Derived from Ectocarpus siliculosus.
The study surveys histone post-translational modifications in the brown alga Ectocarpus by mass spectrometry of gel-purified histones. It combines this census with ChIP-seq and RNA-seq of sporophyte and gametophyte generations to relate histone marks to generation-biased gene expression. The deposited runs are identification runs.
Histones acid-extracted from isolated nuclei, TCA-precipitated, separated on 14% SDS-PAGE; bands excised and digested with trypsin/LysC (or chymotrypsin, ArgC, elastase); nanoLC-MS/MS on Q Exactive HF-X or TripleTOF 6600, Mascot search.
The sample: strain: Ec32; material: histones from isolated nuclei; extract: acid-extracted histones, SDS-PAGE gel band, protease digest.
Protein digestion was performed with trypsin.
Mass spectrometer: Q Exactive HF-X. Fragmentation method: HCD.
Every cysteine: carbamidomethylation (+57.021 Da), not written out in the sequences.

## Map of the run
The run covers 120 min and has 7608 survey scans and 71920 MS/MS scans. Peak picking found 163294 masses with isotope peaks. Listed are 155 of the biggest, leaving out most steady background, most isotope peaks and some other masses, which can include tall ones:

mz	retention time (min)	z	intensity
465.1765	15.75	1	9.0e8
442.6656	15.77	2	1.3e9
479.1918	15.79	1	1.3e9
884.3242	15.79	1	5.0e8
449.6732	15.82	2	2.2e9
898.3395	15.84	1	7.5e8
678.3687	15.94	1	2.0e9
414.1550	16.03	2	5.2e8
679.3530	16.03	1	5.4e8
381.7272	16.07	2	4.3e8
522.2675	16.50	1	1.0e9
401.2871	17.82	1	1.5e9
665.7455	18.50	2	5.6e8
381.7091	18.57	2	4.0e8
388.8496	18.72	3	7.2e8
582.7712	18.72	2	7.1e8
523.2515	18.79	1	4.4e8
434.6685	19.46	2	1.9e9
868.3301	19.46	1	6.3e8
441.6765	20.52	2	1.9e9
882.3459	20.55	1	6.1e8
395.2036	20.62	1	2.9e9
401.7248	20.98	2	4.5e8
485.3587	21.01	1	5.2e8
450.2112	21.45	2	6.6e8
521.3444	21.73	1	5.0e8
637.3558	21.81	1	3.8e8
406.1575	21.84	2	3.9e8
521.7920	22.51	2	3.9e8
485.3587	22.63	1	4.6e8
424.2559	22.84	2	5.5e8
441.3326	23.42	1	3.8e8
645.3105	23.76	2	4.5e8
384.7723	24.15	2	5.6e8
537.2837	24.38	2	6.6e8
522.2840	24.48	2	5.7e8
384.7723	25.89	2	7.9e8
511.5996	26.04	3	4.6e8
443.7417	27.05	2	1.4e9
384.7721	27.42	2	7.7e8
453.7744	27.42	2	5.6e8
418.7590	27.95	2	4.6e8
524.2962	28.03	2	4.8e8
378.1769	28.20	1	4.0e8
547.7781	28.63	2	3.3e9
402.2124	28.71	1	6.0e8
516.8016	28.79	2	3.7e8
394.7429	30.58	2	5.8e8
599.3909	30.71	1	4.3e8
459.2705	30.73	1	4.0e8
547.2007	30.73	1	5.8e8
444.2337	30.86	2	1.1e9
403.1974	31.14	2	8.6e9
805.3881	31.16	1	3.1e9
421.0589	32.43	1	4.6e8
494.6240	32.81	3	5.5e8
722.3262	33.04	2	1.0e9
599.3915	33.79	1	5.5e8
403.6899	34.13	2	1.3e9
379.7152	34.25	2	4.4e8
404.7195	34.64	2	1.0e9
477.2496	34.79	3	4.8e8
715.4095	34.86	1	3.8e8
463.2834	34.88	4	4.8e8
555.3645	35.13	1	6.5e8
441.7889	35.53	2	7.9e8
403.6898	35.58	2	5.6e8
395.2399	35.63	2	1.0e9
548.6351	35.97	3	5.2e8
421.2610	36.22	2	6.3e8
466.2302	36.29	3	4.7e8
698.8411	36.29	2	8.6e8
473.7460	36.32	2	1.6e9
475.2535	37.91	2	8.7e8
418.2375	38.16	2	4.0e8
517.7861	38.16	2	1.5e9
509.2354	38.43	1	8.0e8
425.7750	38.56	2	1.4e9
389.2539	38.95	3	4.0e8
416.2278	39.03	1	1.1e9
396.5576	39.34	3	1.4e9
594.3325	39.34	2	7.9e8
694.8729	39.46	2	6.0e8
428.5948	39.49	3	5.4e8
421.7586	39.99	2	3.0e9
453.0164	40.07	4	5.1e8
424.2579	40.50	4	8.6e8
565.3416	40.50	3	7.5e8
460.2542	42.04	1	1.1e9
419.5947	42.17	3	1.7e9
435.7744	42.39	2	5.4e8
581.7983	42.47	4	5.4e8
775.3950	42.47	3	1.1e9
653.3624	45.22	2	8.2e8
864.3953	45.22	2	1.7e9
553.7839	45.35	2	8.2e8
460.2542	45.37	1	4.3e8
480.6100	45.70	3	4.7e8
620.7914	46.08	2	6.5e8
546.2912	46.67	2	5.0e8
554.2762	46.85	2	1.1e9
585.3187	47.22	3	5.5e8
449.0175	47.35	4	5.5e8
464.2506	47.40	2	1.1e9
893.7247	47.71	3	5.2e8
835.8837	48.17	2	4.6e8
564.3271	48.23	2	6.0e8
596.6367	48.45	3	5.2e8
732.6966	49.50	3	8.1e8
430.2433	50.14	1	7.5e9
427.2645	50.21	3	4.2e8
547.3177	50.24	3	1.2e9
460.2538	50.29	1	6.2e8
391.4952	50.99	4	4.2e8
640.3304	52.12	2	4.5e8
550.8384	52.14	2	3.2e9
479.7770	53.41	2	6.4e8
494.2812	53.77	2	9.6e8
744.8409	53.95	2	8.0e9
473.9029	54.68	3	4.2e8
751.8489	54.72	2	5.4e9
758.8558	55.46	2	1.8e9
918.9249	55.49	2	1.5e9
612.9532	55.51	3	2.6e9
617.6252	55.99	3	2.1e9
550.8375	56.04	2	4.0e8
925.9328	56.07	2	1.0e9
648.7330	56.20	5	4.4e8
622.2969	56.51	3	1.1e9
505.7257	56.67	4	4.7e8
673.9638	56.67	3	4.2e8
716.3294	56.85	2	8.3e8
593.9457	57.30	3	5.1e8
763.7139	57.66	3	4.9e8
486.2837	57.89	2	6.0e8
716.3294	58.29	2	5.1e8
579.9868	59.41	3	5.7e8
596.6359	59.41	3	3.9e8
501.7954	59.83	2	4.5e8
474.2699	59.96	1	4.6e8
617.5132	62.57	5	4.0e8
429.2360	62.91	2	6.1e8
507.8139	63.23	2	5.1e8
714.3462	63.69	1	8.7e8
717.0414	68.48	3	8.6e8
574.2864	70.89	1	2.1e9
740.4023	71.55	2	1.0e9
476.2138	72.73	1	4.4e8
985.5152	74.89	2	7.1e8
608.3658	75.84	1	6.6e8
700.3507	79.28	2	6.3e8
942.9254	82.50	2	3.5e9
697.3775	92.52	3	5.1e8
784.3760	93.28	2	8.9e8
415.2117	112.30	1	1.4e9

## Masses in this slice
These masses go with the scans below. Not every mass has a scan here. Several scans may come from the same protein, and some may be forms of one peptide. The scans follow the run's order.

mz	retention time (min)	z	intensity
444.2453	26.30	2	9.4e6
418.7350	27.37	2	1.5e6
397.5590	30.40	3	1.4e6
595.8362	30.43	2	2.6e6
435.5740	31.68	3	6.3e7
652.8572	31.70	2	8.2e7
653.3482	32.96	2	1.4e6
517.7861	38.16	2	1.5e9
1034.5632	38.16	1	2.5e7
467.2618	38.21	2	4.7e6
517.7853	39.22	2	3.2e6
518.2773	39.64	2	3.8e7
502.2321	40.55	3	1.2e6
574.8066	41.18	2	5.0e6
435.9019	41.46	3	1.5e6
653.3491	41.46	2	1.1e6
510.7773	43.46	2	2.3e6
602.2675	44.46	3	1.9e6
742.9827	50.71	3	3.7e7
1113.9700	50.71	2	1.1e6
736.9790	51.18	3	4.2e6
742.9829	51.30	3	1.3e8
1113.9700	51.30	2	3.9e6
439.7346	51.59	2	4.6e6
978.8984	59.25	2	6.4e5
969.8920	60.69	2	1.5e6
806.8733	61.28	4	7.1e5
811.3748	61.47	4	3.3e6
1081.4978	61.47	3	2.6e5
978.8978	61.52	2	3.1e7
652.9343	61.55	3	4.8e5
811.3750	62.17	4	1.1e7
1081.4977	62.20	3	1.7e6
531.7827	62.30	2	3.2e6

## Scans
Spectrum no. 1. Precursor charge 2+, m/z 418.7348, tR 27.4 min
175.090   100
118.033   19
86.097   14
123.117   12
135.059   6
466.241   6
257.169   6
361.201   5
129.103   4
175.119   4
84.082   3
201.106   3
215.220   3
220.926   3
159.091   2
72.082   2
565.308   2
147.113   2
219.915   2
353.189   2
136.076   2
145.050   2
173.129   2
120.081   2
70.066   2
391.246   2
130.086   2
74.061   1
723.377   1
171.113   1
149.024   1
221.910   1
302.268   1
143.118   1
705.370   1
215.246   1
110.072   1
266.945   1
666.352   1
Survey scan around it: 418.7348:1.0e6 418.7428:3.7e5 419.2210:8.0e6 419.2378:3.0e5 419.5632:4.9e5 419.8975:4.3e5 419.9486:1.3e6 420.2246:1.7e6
What each peak is: y1 at 175.119 | y3 at 466.241 | y4 at 565.308 | y5 at 666.352 | y6 at 723.377 | b2 at 171.113 | y6-H2O at 705.370 | y6-H2O(2+) at 353.189 | a2 at 143.118 | imm. V at 72.082 | imm. T at 74.061 | imm. L/I at 86.097 | imm. Y at 136.076
Best candidate: LGTVYQR [85%]; else another sequence or form [15%]

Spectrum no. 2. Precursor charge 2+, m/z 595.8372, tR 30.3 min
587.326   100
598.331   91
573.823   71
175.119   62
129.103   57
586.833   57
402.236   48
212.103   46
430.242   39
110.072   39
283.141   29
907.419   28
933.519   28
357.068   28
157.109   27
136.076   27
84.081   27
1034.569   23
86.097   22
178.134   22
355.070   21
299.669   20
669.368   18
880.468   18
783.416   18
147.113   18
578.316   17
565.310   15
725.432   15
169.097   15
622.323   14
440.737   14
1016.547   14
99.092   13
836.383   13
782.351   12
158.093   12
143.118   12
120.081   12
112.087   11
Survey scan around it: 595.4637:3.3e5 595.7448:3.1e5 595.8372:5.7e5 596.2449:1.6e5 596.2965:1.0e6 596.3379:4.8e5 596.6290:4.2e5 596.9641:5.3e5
What each peak is: y1 at 175.119 | y4 at 565.310 | y8 at 933.519 | y9 at 1034.569 | b7 at 725.432 | b9 at 1016.547 | y1-H2O at 157.109 | y1-NH3 at 158.093 | prec-H2O(2+) at 586.833 | prec-NH3(2+) at 587.326 | imm. L/I at 86.097 | imm. R-NH3 at 112.087 | imm. Y at 136.076
Best candidate: RTPLGTVYQR [99%]

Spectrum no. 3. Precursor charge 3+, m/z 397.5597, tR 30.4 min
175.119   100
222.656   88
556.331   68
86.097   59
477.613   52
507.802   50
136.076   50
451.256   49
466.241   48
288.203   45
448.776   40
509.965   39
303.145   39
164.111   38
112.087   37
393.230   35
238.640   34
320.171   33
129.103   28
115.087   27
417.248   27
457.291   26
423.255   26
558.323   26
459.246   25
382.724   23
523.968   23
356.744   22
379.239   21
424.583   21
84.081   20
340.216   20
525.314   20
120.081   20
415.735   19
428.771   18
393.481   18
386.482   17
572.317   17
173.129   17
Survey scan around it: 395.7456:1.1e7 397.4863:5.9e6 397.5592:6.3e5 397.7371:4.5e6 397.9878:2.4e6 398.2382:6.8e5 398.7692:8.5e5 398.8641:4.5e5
What each peak is: y1 at 175.119 | y3 at 466.241 | b5 at 525.314 | imm. L/I at 86.097 | imm. R-NH3 at 112.087 | imm. Y at 136.076
Best candidate: RTPLGTVYQR [45%]; else another sequence or form [55%]

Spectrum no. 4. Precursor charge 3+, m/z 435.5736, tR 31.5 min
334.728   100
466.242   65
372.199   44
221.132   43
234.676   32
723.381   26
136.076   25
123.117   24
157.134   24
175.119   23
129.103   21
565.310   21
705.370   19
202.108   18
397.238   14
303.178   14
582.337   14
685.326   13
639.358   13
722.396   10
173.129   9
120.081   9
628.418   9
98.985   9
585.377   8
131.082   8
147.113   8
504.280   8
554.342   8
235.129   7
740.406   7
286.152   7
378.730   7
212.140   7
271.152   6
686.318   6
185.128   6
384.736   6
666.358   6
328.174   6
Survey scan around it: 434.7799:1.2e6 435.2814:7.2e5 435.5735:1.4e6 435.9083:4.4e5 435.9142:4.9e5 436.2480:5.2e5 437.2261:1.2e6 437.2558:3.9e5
Against scan 1, this peptide measures about 468.24 Da heavier. Shared peaks include that scan's y1, y3, y4, y5 and y6. Moved by the same mass: scan 1's b2 to 639.358 (b6 here).
What each peak is: y1 at 175.119 | y2 at 303.178 | y3 at 466.242 | y4 at 565.310 | y5 at 666.358 | y6 at 723.381 | b2 at 271.152 | b3 at 372.199 | b4(2+) at 235.129 | b5 at 582.337 | b6 at 639.358 | b7 at 740.406 | y2-NH3 at 286.152 | y6-H2O at 705.370 | b7-H2O at 722.396 | a5 at 554.342 | imm. Y at 136.076
Best candidate: NRTPLGTVYQR [99%]

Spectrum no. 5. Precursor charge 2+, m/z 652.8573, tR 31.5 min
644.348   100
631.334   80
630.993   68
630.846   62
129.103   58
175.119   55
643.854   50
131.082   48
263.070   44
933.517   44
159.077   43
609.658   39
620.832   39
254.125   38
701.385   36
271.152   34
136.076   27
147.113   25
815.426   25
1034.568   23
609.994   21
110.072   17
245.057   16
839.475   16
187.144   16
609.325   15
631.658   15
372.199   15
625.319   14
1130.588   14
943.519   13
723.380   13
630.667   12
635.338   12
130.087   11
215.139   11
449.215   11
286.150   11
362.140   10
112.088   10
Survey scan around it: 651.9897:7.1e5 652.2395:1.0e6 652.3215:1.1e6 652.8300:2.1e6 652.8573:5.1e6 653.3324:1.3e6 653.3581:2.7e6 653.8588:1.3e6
Same neutral mass as scan 4, at another charge and at about the same time. The peaks in common include that scan's b2, b3, y1 and y6.
What each peak is: y1 at 175.119 | y6 at 723.380 | y8 at 933.517 | y9 at 1034.568 | b2 at 271.152 | b3 at 372.199 | b8 at 839.475 | b10 at 1130.588 | y2-NH3 at 286.150 | y3-NH3 at 449.215 | b2-NH3 at 254.125 | prec-H2O(2+) at 643.854 | prec-NH3(2+) at 644.348 | imm. R-NH3 at 112.088 | imm. Y at 136.076
Best candidate: NRTPLGTVYQR [99%]

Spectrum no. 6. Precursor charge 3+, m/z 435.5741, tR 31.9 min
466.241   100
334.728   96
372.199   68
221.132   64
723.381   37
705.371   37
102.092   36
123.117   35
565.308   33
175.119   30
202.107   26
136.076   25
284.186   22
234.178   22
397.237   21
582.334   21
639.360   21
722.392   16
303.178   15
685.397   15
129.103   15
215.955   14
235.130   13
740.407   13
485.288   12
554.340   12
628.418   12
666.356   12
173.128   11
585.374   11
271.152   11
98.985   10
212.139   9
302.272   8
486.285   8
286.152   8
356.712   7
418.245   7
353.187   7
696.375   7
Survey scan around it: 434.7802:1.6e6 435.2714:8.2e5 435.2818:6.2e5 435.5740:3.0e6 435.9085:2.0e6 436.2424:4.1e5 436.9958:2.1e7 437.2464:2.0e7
Same neutral mass as scan 5, at another charge and at about the same time. Shared peaks include that scan's b2, b3, y1 and y6.
What each peak is: y1 at 175.119 | y2 at 303.178 | y3 at 466.241 | y4 at 565.308 | y5 at 666.356 | y6 at 723.381 | b2 at 271.152 | b3 at 372.199 | b4(2+) at 235.130 | b5 at 582.334 | b6 at 639.360 | b7 at 740.407 | y2-NH3 at 286.152 | y6-H2O at 705.371 | y6-H2O(2+) at 353.187 | b7-H2O at 722.392 | a5 at 554.340 | imm. Y at 136.076
Best candidate: NRTPLGTVYQR [99%]

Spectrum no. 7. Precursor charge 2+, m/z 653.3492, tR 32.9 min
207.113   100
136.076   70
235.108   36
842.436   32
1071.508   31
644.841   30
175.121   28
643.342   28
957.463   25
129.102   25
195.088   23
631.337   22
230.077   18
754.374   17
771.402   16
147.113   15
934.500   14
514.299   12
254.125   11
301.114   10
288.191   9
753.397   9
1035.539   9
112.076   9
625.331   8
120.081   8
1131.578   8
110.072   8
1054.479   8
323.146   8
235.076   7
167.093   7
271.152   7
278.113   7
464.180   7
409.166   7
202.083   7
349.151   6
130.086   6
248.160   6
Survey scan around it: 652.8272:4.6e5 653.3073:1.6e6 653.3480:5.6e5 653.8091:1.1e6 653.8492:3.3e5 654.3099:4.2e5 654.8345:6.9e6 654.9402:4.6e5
Compared with scan 5, this peptide measures about 0.98 Da heavier. Shared peaks include that scan's b2 and y1. Shifted by that mass: scan 5's b10 to 1131.578, y8 to 934.500, y9 to 1035.539.
What each peak is: y1 at 175.121 | y8 at 934.500 | y9 at 1035.539 | b2 at 271.152 | b10 at 1131.578 | b2-NH3 at 254.125 | prec-NH3(2+) at 644.841 | imm. Y at 136.076
Best candidate: NRTPLGTVYQ(deam)R [55%]; else another sequence or form [45%]

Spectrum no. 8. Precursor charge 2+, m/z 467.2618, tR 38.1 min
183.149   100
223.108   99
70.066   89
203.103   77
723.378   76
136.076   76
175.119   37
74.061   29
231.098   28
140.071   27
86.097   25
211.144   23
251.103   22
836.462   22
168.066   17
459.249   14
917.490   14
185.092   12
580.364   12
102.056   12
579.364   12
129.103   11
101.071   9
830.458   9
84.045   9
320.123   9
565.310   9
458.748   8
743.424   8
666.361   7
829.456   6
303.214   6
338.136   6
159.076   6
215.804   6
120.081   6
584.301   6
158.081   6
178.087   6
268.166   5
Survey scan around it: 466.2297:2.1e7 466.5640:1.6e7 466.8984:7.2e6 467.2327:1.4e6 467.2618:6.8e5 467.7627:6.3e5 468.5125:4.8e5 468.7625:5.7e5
Against scan 1, this peptide measures about 97.05 Da heavier. Shared peaks include scan 1's y1, y4, y5 and y6. Shifted by that mass: that scan's b2 to 268.166 (b3 here).
What each peak is: y1 at 175.119 | y4 at 565.310 | y5 at 666.361 | y6 at 723.378 | y7 at 836.462 | b2 at 211.144 | b3 at 268.166 | a2 at 183.149 | prec-NH3(2+) at 458.748 | int(GT) at 159.076 | imm. P at 70.066 | imm. T at 74.061 | imm. Q-NH3 at 84.045 | imm. L/I at 86.097 | imm. Q at 101.071 | imm. Y at 136.076
Best candidate: PLGTVYQR [99%]

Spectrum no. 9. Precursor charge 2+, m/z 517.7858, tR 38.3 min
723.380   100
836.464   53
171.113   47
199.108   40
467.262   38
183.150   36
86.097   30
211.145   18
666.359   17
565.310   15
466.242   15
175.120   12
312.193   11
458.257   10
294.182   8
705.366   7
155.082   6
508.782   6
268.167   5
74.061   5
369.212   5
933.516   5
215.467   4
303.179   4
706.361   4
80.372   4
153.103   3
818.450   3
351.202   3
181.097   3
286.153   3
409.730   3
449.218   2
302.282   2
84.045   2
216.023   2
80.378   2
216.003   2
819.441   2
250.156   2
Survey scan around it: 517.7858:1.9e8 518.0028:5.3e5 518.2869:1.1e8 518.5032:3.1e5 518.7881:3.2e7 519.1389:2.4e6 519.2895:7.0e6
Relative to scan 8, the neutral mass is about 101.05 Da heavier. Recurring here: scan 8's y1, y4, y5, y6 and y7. Moved by the same mass: scan 8's b2 to 312.193 (b3 here), b3 to 369.212 (b4 here).
What each peak is: y1 at 175.120 | y2 at 303.179 | y3 at 466.242 | y4 at 565.310 | y5 at 666.359 | y6 at 723.380 | y7 at 836.464 | y8 at 933.516 | y8(2+) at 467.262 | b2 at 199.108 | b3 at 312.193 | b4 at 369.212 | y2-NH3 at 286.153 | y3-NH3 at 449.218 | y6-H2O at 705.366 | y7-H2O at 818.450 | y7-NH3 at 819.441 | y7-H2O(2+) at 409.730 | y8-H2O(2+) at 458.257 | b2-H2O at 181.097 | b3-H2O at 294.182 | b4-H2O at 351.202 | a1 at 74.061 | a2 at 171.113 | prec-H2O(2+) at 508.782 | int(PL-CO) at 183.150 | int(PL) at 211.145 | int(PLG) at 268.167 | imm. Q-NH3 at 84.045 | imm. L/I at 86.097
Best candidate: TPLGTVYQR [99%]

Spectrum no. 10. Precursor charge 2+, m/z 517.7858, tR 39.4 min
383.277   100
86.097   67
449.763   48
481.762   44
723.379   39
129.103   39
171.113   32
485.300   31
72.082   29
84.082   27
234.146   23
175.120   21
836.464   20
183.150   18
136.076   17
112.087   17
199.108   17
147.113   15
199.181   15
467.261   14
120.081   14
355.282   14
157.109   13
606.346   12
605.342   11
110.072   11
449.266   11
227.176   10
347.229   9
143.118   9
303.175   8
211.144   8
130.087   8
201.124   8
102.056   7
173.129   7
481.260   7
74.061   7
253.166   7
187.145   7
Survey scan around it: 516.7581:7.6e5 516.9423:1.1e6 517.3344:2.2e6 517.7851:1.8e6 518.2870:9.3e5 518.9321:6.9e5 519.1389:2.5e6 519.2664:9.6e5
The same precursor as scan 9. The peaks in common include that scan's b2, y1, y2, y6, y7 and y8(2+).
What each peak is: y1 at 175.120 | y2 at 303.175 | y6 at 723.379 | y7 at 836.464 | y8(2+) at 467.261 | b2 at 199.108 | y1-H2O at 157.109 | a1 at 74.061 | a2 at 171.113 | imm. V at 72.082 | imm. L/I at 86.097 | imm. R-NH3 at 112.087 | imm. Y at 136.076
Best candidate: TPLGTVYQR [99%]

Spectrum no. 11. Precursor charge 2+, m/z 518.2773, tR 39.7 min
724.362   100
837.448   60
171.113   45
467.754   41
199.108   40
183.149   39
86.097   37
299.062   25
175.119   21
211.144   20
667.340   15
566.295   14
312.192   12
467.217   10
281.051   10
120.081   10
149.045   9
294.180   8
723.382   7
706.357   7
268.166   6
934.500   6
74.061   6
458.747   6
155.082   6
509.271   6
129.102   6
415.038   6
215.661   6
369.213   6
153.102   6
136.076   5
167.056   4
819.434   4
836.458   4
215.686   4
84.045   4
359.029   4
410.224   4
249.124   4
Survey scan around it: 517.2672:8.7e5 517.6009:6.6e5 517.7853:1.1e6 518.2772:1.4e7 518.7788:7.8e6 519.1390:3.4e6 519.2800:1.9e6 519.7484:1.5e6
Compared with scan 9, this peptide measures about 0.98 Da heavier. Shared peaks include scan 9's b2, b3, b4 and y1. Shifted by that mass: that scan's y4 to 566.295, y5 to 667.340, y6 to 724.362, y7 to 837.448, y8 to 934.500.
What each peak is: y1 at 175.119 | y4 at 566.295 | y5 at 667.340 | y6 at 724.362 | y7 at 837.448 | y8 at 934.500 | y8(2+) at 467.754 | b2 at 199.108 | b3 at 312.192 | b4 at 369.213 | y6-H2O at 706.357 | y7-H2O at 819.434 | y7-H2O(2+) at 410.224 | y8-H2O(2+) at 458.747 | b3-H2O at 294.180 | a1 at 74.061 | a2 at 171.113 | prec-H2O(2+) at 509.271 | int(PL-CO) at 183.149 | int(PL) at 211.144 | int(PLG) at 268.166 | imm. L/I at 86.097 | imm. Y at 136.076
Best candidate: TPLGTVYQ(deam)R [98%]

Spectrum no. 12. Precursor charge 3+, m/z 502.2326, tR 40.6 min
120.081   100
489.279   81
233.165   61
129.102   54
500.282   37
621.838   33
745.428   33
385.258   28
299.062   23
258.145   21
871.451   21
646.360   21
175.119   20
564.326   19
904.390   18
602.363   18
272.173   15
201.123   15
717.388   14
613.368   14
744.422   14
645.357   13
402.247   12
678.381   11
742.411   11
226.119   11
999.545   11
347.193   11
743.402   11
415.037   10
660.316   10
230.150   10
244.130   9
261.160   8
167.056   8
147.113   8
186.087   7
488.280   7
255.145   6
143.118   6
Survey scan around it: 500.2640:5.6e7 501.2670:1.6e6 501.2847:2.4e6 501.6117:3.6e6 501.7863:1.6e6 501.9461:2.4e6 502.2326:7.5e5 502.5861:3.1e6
What each peak is: no assignments
Best candidate: no confident match

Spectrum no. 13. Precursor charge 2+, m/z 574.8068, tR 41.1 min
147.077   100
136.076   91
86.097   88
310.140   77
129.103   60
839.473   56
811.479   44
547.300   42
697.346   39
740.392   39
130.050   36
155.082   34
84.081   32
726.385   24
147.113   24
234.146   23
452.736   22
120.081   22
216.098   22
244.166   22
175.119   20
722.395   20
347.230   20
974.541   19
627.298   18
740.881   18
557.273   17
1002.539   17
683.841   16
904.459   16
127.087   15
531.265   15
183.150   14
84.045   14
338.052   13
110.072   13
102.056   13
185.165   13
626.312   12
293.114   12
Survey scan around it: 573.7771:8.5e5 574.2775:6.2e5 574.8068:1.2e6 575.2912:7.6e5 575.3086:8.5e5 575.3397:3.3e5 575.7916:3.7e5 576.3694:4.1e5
What each peak is: y1 at 147.077 | y2 at 310.140 | b8 at 839.473 | b9 at 1002.539 | y1-NH3 at 130.050 | y2-NH3 at 293.114 | b7-H2O at 722.395 | a8 at 811.479 | a9 at 974.541 | imm. Q-NH3 at 84.045 | imm. L/I at 86.097 | imm. Y at 136.076
Best candidate: NRTPLGTVYQ [80%]; else another sequence or form [20%]

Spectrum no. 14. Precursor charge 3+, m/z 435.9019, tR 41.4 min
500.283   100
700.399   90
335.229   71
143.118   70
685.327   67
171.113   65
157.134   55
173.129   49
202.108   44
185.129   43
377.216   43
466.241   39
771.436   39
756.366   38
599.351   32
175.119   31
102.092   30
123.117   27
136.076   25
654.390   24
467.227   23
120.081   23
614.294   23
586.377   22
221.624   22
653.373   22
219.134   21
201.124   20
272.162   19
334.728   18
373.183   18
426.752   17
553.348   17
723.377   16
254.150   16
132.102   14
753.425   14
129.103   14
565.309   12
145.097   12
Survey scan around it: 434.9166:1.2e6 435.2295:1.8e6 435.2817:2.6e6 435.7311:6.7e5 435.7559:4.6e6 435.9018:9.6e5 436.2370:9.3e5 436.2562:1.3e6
Against scan 6, this peptide measures about 0.98 Da heavier. Shared peaks include that scan's y1, y3, y4 and y6. Shifted by that mass: scan 6's b3 to 373.183.
What each peak is: y1 at 175.119 | y3 at 466.241 | y4 at 565.309 | y6 at 723.377 | b3 at 373.183 | imm. Y at 136.076
Best candidate: N(deam)RTPLGTVYQR [80%]; else another sequence or form [20%]

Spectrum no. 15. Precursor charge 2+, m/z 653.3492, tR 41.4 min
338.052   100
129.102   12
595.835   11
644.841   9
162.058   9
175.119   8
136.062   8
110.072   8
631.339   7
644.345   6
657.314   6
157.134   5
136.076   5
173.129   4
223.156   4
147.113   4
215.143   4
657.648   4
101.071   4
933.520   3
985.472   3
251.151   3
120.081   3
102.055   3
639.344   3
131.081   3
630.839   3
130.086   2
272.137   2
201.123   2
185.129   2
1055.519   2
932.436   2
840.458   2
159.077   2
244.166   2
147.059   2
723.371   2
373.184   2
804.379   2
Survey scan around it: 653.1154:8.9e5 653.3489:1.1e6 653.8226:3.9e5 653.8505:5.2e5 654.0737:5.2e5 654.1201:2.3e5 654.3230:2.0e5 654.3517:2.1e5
Compared with scan 6, this peptide measures about 0.98 Da heavier. The peaks in common include scan 6's y1 and y6. Shifted by that mass: that scan's b2 to 272.137, b3 to 373.184.
What each peak is: y1 at 175.119 | y6 at 723.371 | y8 at 933.520 | y10(2+) at 595.835 | b2 at 272.137 | b3 at 373.184 | b8 at 840.458 | prec-H2O(2+) at 644.345 | prec-NH3(2+) at 644.841 | imm. Q at 101.071 | imm. Y at 136.076
Best candidate: N(deam)RTPLGTVYQR [75%]; else another sequence or form [25%]

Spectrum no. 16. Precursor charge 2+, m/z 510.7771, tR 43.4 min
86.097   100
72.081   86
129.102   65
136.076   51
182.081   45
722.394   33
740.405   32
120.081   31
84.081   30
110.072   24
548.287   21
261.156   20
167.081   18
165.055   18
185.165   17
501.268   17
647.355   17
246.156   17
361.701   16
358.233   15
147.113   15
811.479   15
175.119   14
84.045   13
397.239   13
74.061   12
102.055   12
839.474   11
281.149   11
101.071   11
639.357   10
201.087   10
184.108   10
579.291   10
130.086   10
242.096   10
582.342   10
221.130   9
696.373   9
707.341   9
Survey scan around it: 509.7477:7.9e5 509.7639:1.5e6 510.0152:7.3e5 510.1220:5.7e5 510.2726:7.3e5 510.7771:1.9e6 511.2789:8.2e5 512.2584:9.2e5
Compared with scan 4, this peptide measures about 284.16 Da lighter. Shared peaks include that scan's b5, b6 and b7. Moved by the same mass: scan 4's y3 to 182.081 (y1 here), y4 to 281.149 (y2 here).
What each peak is: y1 at 182.081 | y2 at 281.149 | b5 at 582.342 | b6 at 639.357 | b7 at 740.405 | b8 at 839.474 | b7-H2O at 722.394 | b7-H2O(2+) at 361.701 | a8 at 811.479 | imm. V at 72.081 | imm. T at 74.061 | imm. L/I at 86.097 | imm. Y at 136.076
Best candidate: NRTPLGTVY [98%]

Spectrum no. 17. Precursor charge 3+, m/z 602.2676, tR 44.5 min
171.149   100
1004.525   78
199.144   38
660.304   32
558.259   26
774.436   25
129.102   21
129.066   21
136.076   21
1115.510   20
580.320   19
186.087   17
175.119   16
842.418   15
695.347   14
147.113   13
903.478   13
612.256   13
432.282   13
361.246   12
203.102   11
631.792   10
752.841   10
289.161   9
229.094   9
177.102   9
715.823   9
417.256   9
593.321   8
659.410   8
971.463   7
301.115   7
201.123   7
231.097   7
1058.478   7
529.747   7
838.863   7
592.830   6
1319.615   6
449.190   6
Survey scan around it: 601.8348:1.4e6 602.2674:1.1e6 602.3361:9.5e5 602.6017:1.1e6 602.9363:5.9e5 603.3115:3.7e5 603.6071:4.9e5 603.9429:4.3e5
What each peak is: y1 at 175.119 | y2 at 289.161 | y3 at 417.256 | y4 at 580.320 | y5 at 695.347 | y6 at 842.418 | y7 at 971.463 | y8 at 1058.478 | y8(2+) at 529.747 | y9 at 1115.510 | y9(2+) at 558.259 | y10(2+) at 631.792 | y11 at 1319.615 | y11(2+) at 660.304 | y13(2+) at 752.841 | y15(2+) at 838.863 | b2 at 129.066 | b3 at 186.087 | b4 at 301.115 | y12-NH3(2+) at 715.823 | imm. Y at 136.076
Best candidate: GAGDGQGFGSEFDYKNR [99%]

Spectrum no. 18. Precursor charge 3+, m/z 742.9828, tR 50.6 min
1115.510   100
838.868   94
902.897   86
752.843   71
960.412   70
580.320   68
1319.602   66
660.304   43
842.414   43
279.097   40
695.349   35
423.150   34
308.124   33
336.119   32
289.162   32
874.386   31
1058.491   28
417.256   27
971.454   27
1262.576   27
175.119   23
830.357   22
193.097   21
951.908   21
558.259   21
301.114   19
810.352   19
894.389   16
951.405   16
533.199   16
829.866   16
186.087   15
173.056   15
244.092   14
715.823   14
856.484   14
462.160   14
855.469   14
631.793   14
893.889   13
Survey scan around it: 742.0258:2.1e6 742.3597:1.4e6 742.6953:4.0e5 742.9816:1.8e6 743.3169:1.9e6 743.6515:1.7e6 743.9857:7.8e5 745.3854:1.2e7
Against scan 17, the neutral mass is about 422.15 Da heavier. Shared peaks include that scan's y8, y9, y9(2+), y10(2+), y11, y11(2+), y13(2+) and y15(2+).
What each peak is: y1 at 175.119 | y2 at 289.162 | y3 at 417.256 | y4 at 580.320 | y5 at 695.349 | y6 at 842.414 | y7 at 971.454 | y8 at 1058.491 | y9 at 1115.510 | y9(2+) at 558.259 | y10 at 1262.576 | y10(2+) at 631.793 | y11 at 1319.602 | y11(2+) at 660.304 | y13(2+) at 752.843 | y14(2+) at 810.352 | y15(2+) at 838.868 | y16(2+) at 874.386 | y17(2+) at 902.897 | y18(2+) at 960.412 | b3 at 308.124 | b4 at 423.150 | y12-NH3(2+) at 715.823 | y15-H2O(2+) at 829.866 | y15-NH3(2+) at 830.357 | y17-H2O(2+) at 893.889 | y17-NH3(2+) at 894.389 | y18-H2O(2+) at 951.405 | b5-H2O at 462.160 | b6-H2O at 533.199 | int(N(deam)G) at 173.056 | int(GQ) at 186.087 | int(N(deam)GA) at 244.092 | int(YN(deam)) at 279.097 | int(DGQ) at 301.114 | int(GYN(deam)) at 336.119 | y18-H2O(2+) 13C at 951.908
Best candidate: SGYN(deam)GAGDGQGFGSEFDYKNR [99%]

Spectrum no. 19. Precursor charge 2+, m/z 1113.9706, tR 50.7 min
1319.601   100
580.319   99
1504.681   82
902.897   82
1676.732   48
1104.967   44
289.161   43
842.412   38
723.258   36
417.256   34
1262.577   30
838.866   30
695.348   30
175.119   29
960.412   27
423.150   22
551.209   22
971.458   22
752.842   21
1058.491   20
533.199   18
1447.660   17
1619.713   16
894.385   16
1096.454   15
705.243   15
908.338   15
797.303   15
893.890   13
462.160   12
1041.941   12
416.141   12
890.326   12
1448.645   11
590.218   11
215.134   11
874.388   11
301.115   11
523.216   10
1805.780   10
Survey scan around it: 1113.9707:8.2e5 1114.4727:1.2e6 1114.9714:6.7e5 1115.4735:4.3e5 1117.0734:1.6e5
The same neutral mass as scan 18, in a different charge state and at about the same time. Recurring here: scan 18's y8, y10, y11, y13(2+), y15(2+), y16(2+), y17(2+) and y18(2+).
What each peak is: y1 at 175.119 | y2 at 289.161 | y3 at 417.256 | y4 at 580.319 | y5 at 695.348 | y6 at 842.412 | y7 at 971.458 | y8 at 1058.491 | y10 at 1262.577 | y11 at 1319.601 | y12 at 1447.660 | y13 at 1504.681 | y13(2+) at 752.842 | y14 at 1619.713 | y15 at 1676.732 | y15(2+) at 838.866 | y16(2+) at 874.388 | y17(2+) at 902.897 | y18(2+) at 960.412 | y19(2+) at 1041.941 | b4 at 423.150 | b6 at 551.209 | b8 at 723.258 | b10 at 908.338 | y17-H2O(2+) at 893.890 | y17-NH3(2+) at 894.385 | b5-H2O at 462.160 | b6-H2O at 533.199 | b7-H2O at 590.218 | b8-H2O at 705.243 | b10-H2O at 890.326 | a6 at 523.216 | prec-H2O(2+) at 1104.967 | int(DGQ) at 301.115
Best candidate: SGYN(deam)GAGDGQGFGSEFDYKNR [99%]

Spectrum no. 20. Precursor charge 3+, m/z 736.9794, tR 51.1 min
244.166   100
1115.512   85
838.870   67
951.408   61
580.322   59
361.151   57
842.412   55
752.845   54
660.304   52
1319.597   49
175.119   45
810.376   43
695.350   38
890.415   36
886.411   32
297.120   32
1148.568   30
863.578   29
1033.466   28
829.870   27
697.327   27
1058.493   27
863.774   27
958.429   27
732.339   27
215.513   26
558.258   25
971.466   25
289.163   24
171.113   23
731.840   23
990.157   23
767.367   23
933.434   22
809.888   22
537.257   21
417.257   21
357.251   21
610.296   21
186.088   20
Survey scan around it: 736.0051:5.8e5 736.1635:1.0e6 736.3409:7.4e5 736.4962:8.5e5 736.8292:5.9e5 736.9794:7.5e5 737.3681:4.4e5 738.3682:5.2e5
Against scan 18, the neutral mass is about 18.01 Da lighter. Shared peaks include scan 18's y7, y8, y9, y9(2+), y11, y11(2+), y13(2+) and y15(2+). Shifted by that mass, divided by the ion's charge: scan 18's y18(2+) to 951.408.
What each peak is: y1 at 175.119 | y2 at 289.163 | y3 at 417.257 | y4 at 580.322 | y5 at 695.350 | y6 at 842.412 | y7 at 971.466 | y8 at 1058.493 | y9 at 1115.512 | y9(2+) at 558.258 | y11 at 1319.597 | y11(2+) at 660.304 | y13(2+) at 752.845 | y15(2+) at 838.870 | y18(2+) at 951.408 | y15-H2O(2+) at 829.870 | int(GQ) at 186.088
Best candidate: SGYN(-nh3)GAGDGQGFGSEFDYKNR [70%]; else another sequence or form [30%]

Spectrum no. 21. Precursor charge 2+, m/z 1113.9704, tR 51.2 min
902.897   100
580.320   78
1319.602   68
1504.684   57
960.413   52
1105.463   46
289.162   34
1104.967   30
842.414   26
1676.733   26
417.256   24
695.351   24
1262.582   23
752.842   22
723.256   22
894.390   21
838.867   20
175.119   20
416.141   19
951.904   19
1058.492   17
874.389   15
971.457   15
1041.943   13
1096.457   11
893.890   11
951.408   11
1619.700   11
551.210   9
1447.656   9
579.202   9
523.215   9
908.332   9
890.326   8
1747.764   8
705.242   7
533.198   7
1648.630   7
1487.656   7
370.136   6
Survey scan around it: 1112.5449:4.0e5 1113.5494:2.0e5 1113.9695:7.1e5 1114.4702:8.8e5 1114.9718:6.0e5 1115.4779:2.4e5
Same neutral mass as scan 18, in a different charge state. Shared peaks include scan 18's y8, y10, y11, y13(2+), y15(2+), y16(2+), y17(2+) and y18(2+).
What each peak is: y1 at 175.119 | y2 at 289.162 | y3 at 417.256 | y4 at 580.320 | y5 at 695.351 | y6 at 842.414 | y7 at 971.457 | y8 at 1058.492 | y10 at 1262.582 | y11 at 1319.602 | y12 at 1447.656 | y13 at 1504.684 | y13(2+) at 752.842 | y14 at 1619.700 | y15 at 1676.733 | y15(2+) at 838.867 | y16 at 1747.764 | y16(2+) at 874.389 | y17(2+) at 902.897 | y18(2+) at 960.413 | y19(2+) at 1041.943 | b6 at 551.210 | b8 at 723.256 | b10 at 908.332 | y13-NH3 at 1487.656 | y17-H2O(2+) at 893.890 | y17-NH3(2+) at 894.390 | y18-H2O(2+) at 951.408 | y18-NH3(2+) at 951.904 | b6-H2O at 533.198 | b8-H2O at 705.242 | b10-H2O at 890.326 | a6 at 523.215 | prec-H2O(2+) at 1104.967 | prec-NH3(2+) at 1105.463
Best candidate: SGYN(deam)GAGDGQGFGSEFDYKNR [99%]

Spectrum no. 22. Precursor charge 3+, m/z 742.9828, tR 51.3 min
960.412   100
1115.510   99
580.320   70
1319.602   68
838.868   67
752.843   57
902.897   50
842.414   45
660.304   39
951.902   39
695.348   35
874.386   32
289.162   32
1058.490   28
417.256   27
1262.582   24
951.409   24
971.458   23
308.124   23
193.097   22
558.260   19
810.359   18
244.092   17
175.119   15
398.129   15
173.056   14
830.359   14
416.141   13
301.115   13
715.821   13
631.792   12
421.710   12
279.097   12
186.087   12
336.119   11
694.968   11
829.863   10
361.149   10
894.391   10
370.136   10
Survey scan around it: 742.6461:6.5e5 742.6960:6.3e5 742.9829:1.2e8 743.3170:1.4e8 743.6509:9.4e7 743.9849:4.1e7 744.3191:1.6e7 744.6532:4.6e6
The same precursor as scan 18. The peaks in common include that scan's y11, y11(2+), y13(2+), y14(2+), y15(2+), y16(2+), y17(2+) and y18(2+).
What each peak is: y1 at 175.119 | y2 at 289.162 | y3 at 417.256 | y4 at 580.320 | y5 at 695.348 | y6 at 842.414 | y6(2+) at 421.710 | y7 at 971.458 | y8 at 1058.490 | y9 at 1115.510 | y9(2+) at 558.260 | y10 at 1262.582 | y10(2+) at 631.792 | y11 at 1319.602 | y11(2+) at 660.304 | y13(2+) at 752.843 | y14(2+) at 810.359 | y15(2+) at 838.868 | y16(2+) at 874.386 | y17(2+) at 902.897 | y18(2+) at 960.412 | y19(3+) at 694.968 | b3 at 308.124 | y12-NH3(2+) at 715.821 | y15-H2O(2+) at 829.863 | y15-NH3(2+) at 830.359 | y17-NH3(2+) at 894.391 | y18-H2O(2+) at 951.409 | y18-NH3(2+) at 951.902 | int(N(deam)G) at 173.056 | int(GQ) at 186.087 | int(N(deam)GA) at 244.092 | int(YN(deam)) at 279.097 | int(DGQ) at 301.115 | int(GYN(deam)) at 336.119
Best candidate: SGYN(deam)GAGDGQGFGSEFDYKNR [99%]

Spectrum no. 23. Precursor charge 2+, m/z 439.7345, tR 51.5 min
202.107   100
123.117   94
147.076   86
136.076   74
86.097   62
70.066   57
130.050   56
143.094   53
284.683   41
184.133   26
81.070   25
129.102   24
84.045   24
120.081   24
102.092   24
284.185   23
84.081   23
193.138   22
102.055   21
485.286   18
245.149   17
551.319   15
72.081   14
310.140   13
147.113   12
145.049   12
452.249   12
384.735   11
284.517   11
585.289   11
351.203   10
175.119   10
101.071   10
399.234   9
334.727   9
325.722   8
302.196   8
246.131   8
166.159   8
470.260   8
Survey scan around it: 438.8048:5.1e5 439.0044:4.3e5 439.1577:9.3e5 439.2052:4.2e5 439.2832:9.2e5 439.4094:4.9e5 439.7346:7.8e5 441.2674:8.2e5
What each peak is: y1 at 147.076 | y2 at 310.140 | b5 at 470.260 | y1-NH3 at 130.050 | b4-H2O at 351.203 | b5-H2O at 452.249 | b6-H2O at 551.319 | imm. P at 70.066 | imm. V at 72.081 | imm. Q-NH3 at 84.045 | imm. L/I at 86.097 | imm. Q at 101.071 | imm. Y at 136.076
Best candidate: TPLGTVYQ [70%]; else another sequence or form [30%]

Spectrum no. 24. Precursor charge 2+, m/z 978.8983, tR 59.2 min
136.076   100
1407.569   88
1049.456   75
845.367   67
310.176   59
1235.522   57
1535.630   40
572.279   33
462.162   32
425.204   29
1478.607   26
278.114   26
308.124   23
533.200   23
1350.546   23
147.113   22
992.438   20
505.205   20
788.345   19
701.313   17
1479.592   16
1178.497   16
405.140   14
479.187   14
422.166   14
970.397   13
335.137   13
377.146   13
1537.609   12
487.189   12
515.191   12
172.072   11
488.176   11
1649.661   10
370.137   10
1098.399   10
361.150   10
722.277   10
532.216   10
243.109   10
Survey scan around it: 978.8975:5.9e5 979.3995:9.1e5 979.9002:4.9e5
Relative to scan 21, the neutral mass is about 270.14 Da lighter. Moved by the same mass: scan 21's y3 to 147.113 (y1 here), y4 to 310.176 (y2 here), y5 to 425.204 (y3 here), y7 to 701.313 (y5 here), y8 to 788.345 (y6 here).
What each peak is: y1 at 147.113 | y2 at 310.176 | y3 at 425.204 | y5 at 701.313 | y6 at 788.345 | y7 at 845.367 | y8 at 992.438 | y9 at 1049.456 | y10 at 1178.497 | y11 at 1235.522 | y12 at 1350.546 | y13 at 1407.569 | y14 at 1478.607 | y15 at 1535.630 | y16 at 1649.661 | b3 at 308.124 | b4 at 422.166 | b5 at 479.187 | b8 at 722.277 | b4-NH3 at 405.140 | b5-NH3 at 462.162 | b6-H2O at 532.216 | b6-NH3 at 533.200 | int(NG) at 172.072 | int(NGA) at 243.109 | int(YN) at 278.114 | int(GYN) at 335.137 | imm. Y at 136.076
Best candidate: SGYNGAGDGQ(deam)GFGSEFDYK [99%]

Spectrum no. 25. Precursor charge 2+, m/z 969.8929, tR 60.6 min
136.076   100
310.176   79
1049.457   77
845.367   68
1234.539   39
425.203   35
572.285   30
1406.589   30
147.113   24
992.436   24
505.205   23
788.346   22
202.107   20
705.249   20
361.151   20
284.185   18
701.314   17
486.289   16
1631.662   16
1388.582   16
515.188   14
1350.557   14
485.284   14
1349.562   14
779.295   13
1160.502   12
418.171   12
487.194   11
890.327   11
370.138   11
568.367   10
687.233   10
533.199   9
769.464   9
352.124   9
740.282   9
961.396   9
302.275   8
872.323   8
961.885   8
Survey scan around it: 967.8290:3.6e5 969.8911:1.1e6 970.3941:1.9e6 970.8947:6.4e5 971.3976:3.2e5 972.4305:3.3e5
Compared with scan 24, the neutral mass is about 18.01 Da lighter. Shared peaks include that scan's y1, y2, y3, y5, y6, y7, y8 and y9. Shifted by that mass: scan 24's y16 to 1631.662.
What each peak is: y1 at 147.113 | y2 at 310.176 | y3 at 425.203 | y5 at 701.314 | y6 at 788.346 | y7 at 845.367 | y8 at 992.436 | y9 at 1049.457 | y11 at 1234.539 | y12 at 1349.562 | y13 at 1406.589 | y16 at 1631.662 | b6 at 533.199 | b8 at 705.249 | b10 at 890.327 | y13-H2O at 1388.582 | b6-H2O at 515.188 | b8-H2O at 687.233 | b10-H2O at 872.323 | a6 at 505.205 | imm. Y at 136.076 | y12 13C at 1350.557
Best candidate: SGYN(-nh3)GAGDGQGFGSEFDYK [70%]; else another sequence or form [30%]

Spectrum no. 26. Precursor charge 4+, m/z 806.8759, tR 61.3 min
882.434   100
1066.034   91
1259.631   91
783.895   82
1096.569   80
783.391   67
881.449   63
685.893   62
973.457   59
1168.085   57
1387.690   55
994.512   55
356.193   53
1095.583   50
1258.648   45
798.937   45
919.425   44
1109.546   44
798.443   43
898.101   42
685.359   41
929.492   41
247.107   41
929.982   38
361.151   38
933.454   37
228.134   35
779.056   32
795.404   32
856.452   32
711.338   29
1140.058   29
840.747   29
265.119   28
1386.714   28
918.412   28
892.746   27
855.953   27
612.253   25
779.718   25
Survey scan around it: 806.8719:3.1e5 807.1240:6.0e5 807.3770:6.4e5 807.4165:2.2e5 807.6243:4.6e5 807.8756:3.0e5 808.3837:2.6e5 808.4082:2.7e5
What each peak is: y13(2+) at 798.443 | y14(2+) at 855.953 | y15(2+) at 929.492 | y18(2+) at 1066.034 | y20(2+) at 1168.085 | y20(3+) at 779.056 | y22(3+) at 840.747 | y24(3+) at 898.101 | y14(2+) 13C at 856.452
Best candidate: SGYN(-nh3)GAGDGQGFGSEFDYKNRTPLGTVYQR [30%]; else another sequence or form [70%]

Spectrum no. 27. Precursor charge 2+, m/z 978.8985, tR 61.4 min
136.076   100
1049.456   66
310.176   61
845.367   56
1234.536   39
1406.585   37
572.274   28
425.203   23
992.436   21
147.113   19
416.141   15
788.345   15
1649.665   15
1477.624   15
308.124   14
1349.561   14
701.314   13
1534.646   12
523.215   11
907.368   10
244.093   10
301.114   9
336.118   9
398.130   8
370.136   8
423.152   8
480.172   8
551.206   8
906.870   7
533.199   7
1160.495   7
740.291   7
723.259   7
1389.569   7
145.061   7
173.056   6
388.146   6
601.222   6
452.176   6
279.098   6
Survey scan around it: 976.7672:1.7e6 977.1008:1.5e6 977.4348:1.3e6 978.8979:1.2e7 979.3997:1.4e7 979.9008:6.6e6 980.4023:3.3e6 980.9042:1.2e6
The same precursor as scan 24, but 2 min later. A modification may sit on another residue here, which would move the fragments between the two sites. Shared peaks include that scan's y2, y3, y5, y6, y7, y8, y9 and y16.
What each peak is: y1 at 147.113 | y2 at 310.176 | y3 at 425.203 | y4 at 572.274 | y5 at 701.314 | y6 at 788.345 | y7 at 845.367 | y8 at 992.436 | y9 at 1049.456 | y11 at 1234.536 | y12 at 1349.561 | y13 at 1406.585 | y14 at 1477.624 | y15 at 1534.646 | y16 at 1649.665 | y17(2+) at 906.870 | b2 at 145.061 | b3 at 308.124 | b4 at 423.152 | b5 at 480.172 | b6 at 551.206 | b8 at 723.259 | y10-NH3 at 1160.495 | y13-NH3 at 1389.569 | b6-H2O at 533.199 | a5 at 452.176 | a6 at 523.215 | int(N(deam)G) at 173.056 | int(N(deam)GA) at 244.093 | int(YN(deam)) at 279.098 | int(DGQ) at 301.114 | int(GYN(deam)) at 336.118 | imm. Y at 136.076 | y17(2+) 13C at 907.368
Best candidate: SGYN(deam)GAGDGQGFGSEFDYK [99%]

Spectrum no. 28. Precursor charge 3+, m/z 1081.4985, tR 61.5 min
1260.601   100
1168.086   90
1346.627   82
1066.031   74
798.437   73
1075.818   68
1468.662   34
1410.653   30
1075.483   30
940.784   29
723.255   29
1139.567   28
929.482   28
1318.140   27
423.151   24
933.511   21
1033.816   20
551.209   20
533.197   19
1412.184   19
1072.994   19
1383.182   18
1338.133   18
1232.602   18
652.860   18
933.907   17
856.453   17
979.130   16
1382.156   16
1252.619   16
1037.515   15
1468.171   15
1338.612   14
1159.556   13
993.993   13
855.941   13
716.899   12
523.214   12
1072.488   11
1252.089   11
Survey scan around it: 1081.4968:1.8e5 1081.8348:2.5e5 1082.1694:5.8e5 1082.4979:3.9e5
Compared with scan 19, the neutral mass is about 1015.55 Da heavier. Recurring here: that scan's b4, b6 and b8. Shifted by that mass, divided by the ion's charge: scan 19's y13(2+) to 1260.601 (y22(2+) here), y15(2+) to 1346.627 (y24(2+) here), y16(2+) to 1382.156 (y25(2+) here), y17(2+) to 1410.653 (y26(2+) here), y18(2+) to 1468.171 (y27(2+) here).
What each peak is: y8 at 933.511 | y11(2+) at 652.860 | y12(2+) at 716.899 | y13(2+) at 798.437 | y14(2+) at 855.941 | y15(2+) at 929.482 | y16(2+) at 993.993 | y17(2+) at 1037.515 | y18(2+) at 1066.031 | y19(2+) at 1139.567 | y20(2+) at 1168.086 | y22(2+) at 1260.601 | y23(2+) at 1318.140 | y24(2+) at 1346.627 | y25(2+) at 1382.156 | y26(2+) at 1410.653 | y27(2+) at 1468.171 | b4 at 423.151 | b6 at 551.209 | b8 at 723.255 | y20-NH3(2+) at 1159.556 | y22-NH3(2+) at 1252.089 | y24-NH3(2+) at 1338.133 | b6-H2O at 533.197 | a6 at 523.214 | prec-H2O(3+) at 1075.483 | prec-NH3(3+) at 1075.818 | y27(2+) 13C at 1468.662
Best candidate: SGYN(deam)GAGDGQGFGSEFDYKNRTPLGTVYQR [98%]

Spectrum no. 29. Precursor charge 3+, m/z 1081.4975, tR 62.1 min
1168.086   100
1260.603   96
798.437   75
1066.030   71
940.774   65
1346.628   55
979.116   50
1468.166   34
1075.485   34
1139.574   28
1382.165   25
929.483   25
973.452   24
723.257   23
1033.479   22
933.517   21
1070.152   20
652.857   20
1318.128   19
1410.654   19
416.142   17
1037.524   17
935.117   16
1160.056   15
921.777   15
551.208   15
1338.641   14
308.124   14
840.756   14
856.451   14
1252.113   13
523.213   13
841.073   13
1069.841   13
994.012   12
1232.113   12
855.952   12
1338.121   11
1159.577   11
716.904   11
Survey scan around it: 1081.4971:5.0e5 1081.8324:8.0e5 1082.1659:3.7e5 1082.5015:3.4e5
The same precursor as scan 28. Shared peaks include that scan's y19(2+), y20(2+), y22(2+), y23(2+), y24(2+), y25(2+), y26(2+) and y27(2+).
What each peak is: y8 at 933.517 | y11(2+) at 652.857 | y12(2+) at 716.904 | y13(2+) at 798.437 | y14(2+) at 855.952 | y15(2+) at 929.483 | y16(2+) at 994.012 | y17(2+) at 1037.524 | y18(2+) at 1066.030 | y19(2+) at 1139.574 | y20(2+) at 1168.086 | y21(2+) at 1232.113 | y22(2+) at 1260.603 | y23(2+) at 1318.128 | y24(2+) at 1346.628 | y25(2+) at 1382.165 | y26(2+) at 1410.654 | y27(2+) at 1468.166 | y28(3+) at 1033.479 | b3 at 308.124 | b6 at 551.208 | b8 at 723.257 | y20-NH3(2+) at 1159.577 | y22-NH3(2+) at 1252.113 | y24-NH3(2+) at 1338.121 | a6 at 523.213 | prec-H2O(3+) at 1075.485 | y14(2+) 13C at 856.451
Best candidate: SGYN(deam)GAGDGQGFGSEFDYKNRTPLGTVYQR [98%]

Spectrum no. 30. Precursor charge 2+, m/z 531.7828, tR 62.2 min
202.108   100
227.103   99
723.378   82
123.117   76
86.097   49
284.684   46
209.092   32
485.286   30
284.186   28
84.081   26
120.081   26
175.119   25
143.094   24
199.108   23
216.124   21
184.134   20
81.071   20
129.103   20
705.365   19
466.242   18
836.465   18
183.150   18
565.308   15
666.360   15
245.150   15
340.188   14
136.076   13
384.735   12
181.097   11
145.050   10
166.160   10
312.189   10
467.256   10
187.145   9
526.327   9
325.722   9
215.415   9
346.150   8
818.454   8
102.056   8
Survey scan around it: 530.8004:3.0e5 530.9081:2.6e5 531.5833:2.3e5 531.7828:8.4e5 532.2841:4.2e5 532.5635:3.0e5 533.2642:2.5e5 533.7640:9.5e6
Relative to scan 9, this peptide measures about 27.99 Da heavier. The peaks in common include scan 9's y1, y3, y4, y5, y6 and y7. Moved by the same mass: scan 9's b2 to 227.103, b3 to 340.188.
What each peak is: y1 at 175.119 | y3 at 466.242 | y4 at 565.308 | y5 at 666.360 | y6 at 723.378 | y7 at 836.465 | b2 at 227.103 | b3 at 340.188 | y6-H2O at 705.365 | y7-H2O at 818.454 | b2-H2O at 209.092 | a1 at 102.056 | a2 at 199.108 | a3 at 312.189 | imm. L/I at 86.097 | imm. Y at 136.076
Best candidate: (fo)-TPLGTVYQR [90%]

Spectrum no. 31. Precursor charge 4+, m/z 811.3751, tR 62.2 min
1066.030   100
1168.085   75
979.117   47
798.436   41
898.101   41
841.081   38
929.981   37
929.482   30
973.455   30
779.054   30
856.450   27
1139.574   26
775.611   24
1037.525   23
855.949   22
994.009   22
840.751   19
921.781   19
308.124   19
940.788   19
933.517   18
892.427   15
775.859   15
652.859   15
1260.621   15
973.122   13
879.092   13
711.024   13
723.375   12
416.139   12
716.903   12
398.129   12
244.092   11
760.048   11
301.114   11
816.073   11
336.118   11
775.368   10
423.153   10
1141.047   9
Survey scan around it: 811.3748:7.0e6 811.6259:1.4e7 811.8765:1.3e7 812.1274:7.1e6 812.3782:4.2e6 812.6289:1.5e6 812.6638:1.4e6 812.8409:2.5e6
Same neutral mass as scan 29, in a different charge state and at about the same time. Shared peaks include scan 29's y14(2+), y15(2+), y16(2+), y17(2+), y18(2+), y19(2+), y20(2+) and y22(2+).
What each peak is: y6 at 723.375 | y8 at 933.517 | y11(2+) at 652.859 | y12(2+) at 716.903 | y13(2+) at 798.436 | y14(2+) at 855.949 | y15(2+) at 929.482 | y16(2+) at 994.009 | y17(2+) at 1037.525 | y18(2+) at 1066.030 | y18(3+) at 711.024 | y19(2+) at 1139.574 | y19(3+) at 760.048 | y20(2+) at 1168.085 | y20(3+) at 779.054 | y22(2+) at 1260.621 | y22(3+) at 840.751 | y23(3+) at 879.092 | y24(3+) at 898.101 | y25(3+) at 921.781 | y26(3+) at 940.788 | y27(3+) at 979.117 | y28(4+) at 775.368 | b3 at 308.124 | b4 at 423.153 | int(N(deam)GA) at 244.092 | int(DGQ) at 301.114 | int(GYN(deam)) at 336.118 | y22(3+) 13C at 841.081 | y14(2+) 13C at 856.450 | y15(2+) 13C at 929.981
Best candidate: SGYN(deam)GAGDGQGFGSEFDYKNRTPLGTVYQR [95%]

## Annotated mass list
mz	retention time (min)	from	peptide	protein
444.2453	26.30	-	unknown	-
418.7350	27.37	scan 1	LGTVYQR	Imm downregulated 23 (D7G7Q2)
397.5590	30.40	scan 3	RTPLGTVYQR (only a guess)	Imm downregulated 23 (D7G7Q2), if the peptide is right
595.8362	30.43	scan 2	RTPLGTVYQR	Imm downregulated 23 (D7G7Q2)
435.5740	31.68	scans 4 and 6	NRTPLGTVYQR	Imm downregulated 23 (D7G7Q2)
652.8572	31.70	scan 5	NRTPLGTVYQR	Imm downregulated 23 (D7G7Q2)
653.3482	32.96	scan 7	NRTPLGTVYQ(deam)R (uncertain)	Imm downregulated 23 (D7G7Q2), if the peptide is right
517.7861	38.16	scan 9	TPLGTVYQR	Imm downregulated 23 (D7G7Q2)
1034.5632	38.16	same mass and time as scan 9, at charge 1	TPLGTVYQR	Imm downregulated 23 (D7G7Q2)
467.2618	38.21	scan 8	PLGTVYQR	Imm downregulated 23 (D7G7Q2)
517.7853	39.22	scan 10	TPLGTVYQR	Imm downregulated 23 (D7G7Q2)
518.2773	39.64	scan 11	TPLGTVYQ(deam)R	Imm downregulated 23 (D7G7Q2)
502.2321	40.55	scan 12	unknown	-
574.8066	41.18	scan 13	NRTPLGTVYQ (uncertain)	Imm downregulated 23 (D7G7Q2), if the peptide is right
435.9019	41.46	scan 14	N(deam)RTPLGTVYQR (uncertain)	Imm downregulated 23 (D7G7Q2), if the peptide is right
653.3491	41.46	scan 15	N(deam)RTPLGTVYQR (uncertain)	Imm downregulated 23 (D7G7Q2), if the peptide is right
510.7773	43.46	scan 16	NRTPLGTVY	Imm downregulated 23 (D7G7Q2)
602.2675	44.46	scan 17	GAGDGQGFGSEFDYKNR	Imm downregulated 23 (D7G7Q2)
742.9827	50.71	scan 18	SGYN(deam)GAGDGQGFGSEFDYKNR	Imm downregulated 23 (D7G7Q2)
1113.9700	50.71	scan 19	SGYN(deam)GAGDGQGFGSEFDYKNR	Imm downregulated 23 (D7G7Q2)
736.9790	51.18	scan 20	SGYN(-nh3)GAGDGQGFGSEFDYKNR (uncertain)	Imm downregulated 23 (D7G7Q2), if the peptide is right
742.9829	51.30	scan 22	SGYN(deam)GAGDGQGFGSEFDYKNR	Imm downregulated 23 (D7G7Q2)
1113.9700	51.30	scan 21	SGYN(deam)GAGDGQGFGSEFDYKNR	Imm downregulated 23 (D7G7Q2)
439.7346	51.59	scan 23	TPLGTVYQ (uncertain)	Imm downregulated 23 (D7G7Q2), if the peptide is right
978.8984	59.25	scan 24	SGYNGAGDGQ(deam)GFGSEFDYK	Imm downregulated 23 (D7G7Q2)
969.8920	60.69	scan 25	SGYN(-nh3)GAGDGQGFGSEFDYK (uncertain)	Imm downregulated 23 (D7G7Q2), if the peptide is right
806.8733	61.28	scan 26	SGYN(-nh3)GAGDGQGFGSEFDYKNRTPLGTVYQR (only a guess)	Imm downregulated 23 (D7G7Q2), if the peptide is right
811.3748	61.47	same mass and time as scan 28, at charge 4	SGYN(deam)GAGDGQGFGSEFDYKNRTPLGTVYQR	Imm downregulated 23 (D7G7Q2)
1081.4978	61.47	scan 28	SGYN(deam)GAGDGQGFGSEFDYKNRTPLGTVYQR	Imm downregulated 23 (D7G7Q2)
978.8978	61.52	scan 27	SGYN(deam)GAGDGQGFGSEFDYK	Imm downregulated 23 (D7G7Q2)
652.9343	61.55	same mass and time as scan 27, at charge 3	SGYN(deam)GAGDGQGFGSEFDYK	Imm downregulated 23 (D7G7Q2)
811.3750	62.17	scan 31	SGYN(deam)GAGDGQGFGSEFDYKNRTPLGTVYQR	Imm downregulated 23 (D7G7Q2)
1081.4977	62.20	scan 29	SGYN(deam)GAGDGQGFGSEFDYKNRTPLGTVYQR	Imm downregulated 23 (D7G7Q2)
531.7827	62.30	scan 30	(fo)-TPLGTVYQR	Imm downregulated 23 (D7G7Q2)

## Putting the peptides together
- Scans 1, 2, 4, 5, 6, 8, 9, 10, 11, 16, 17, 18, 19, 21, 22, 24, 27, 28, 29, 30 and 31: 10 peptides of Imm downregulated 23 (Esi_0085_0010, D7G7Q2). These scans cover residues 163-192 of its 192 residues. Scans 3, 7, 13, 14, 15, 20, 23, 25 and 26 may belong here too.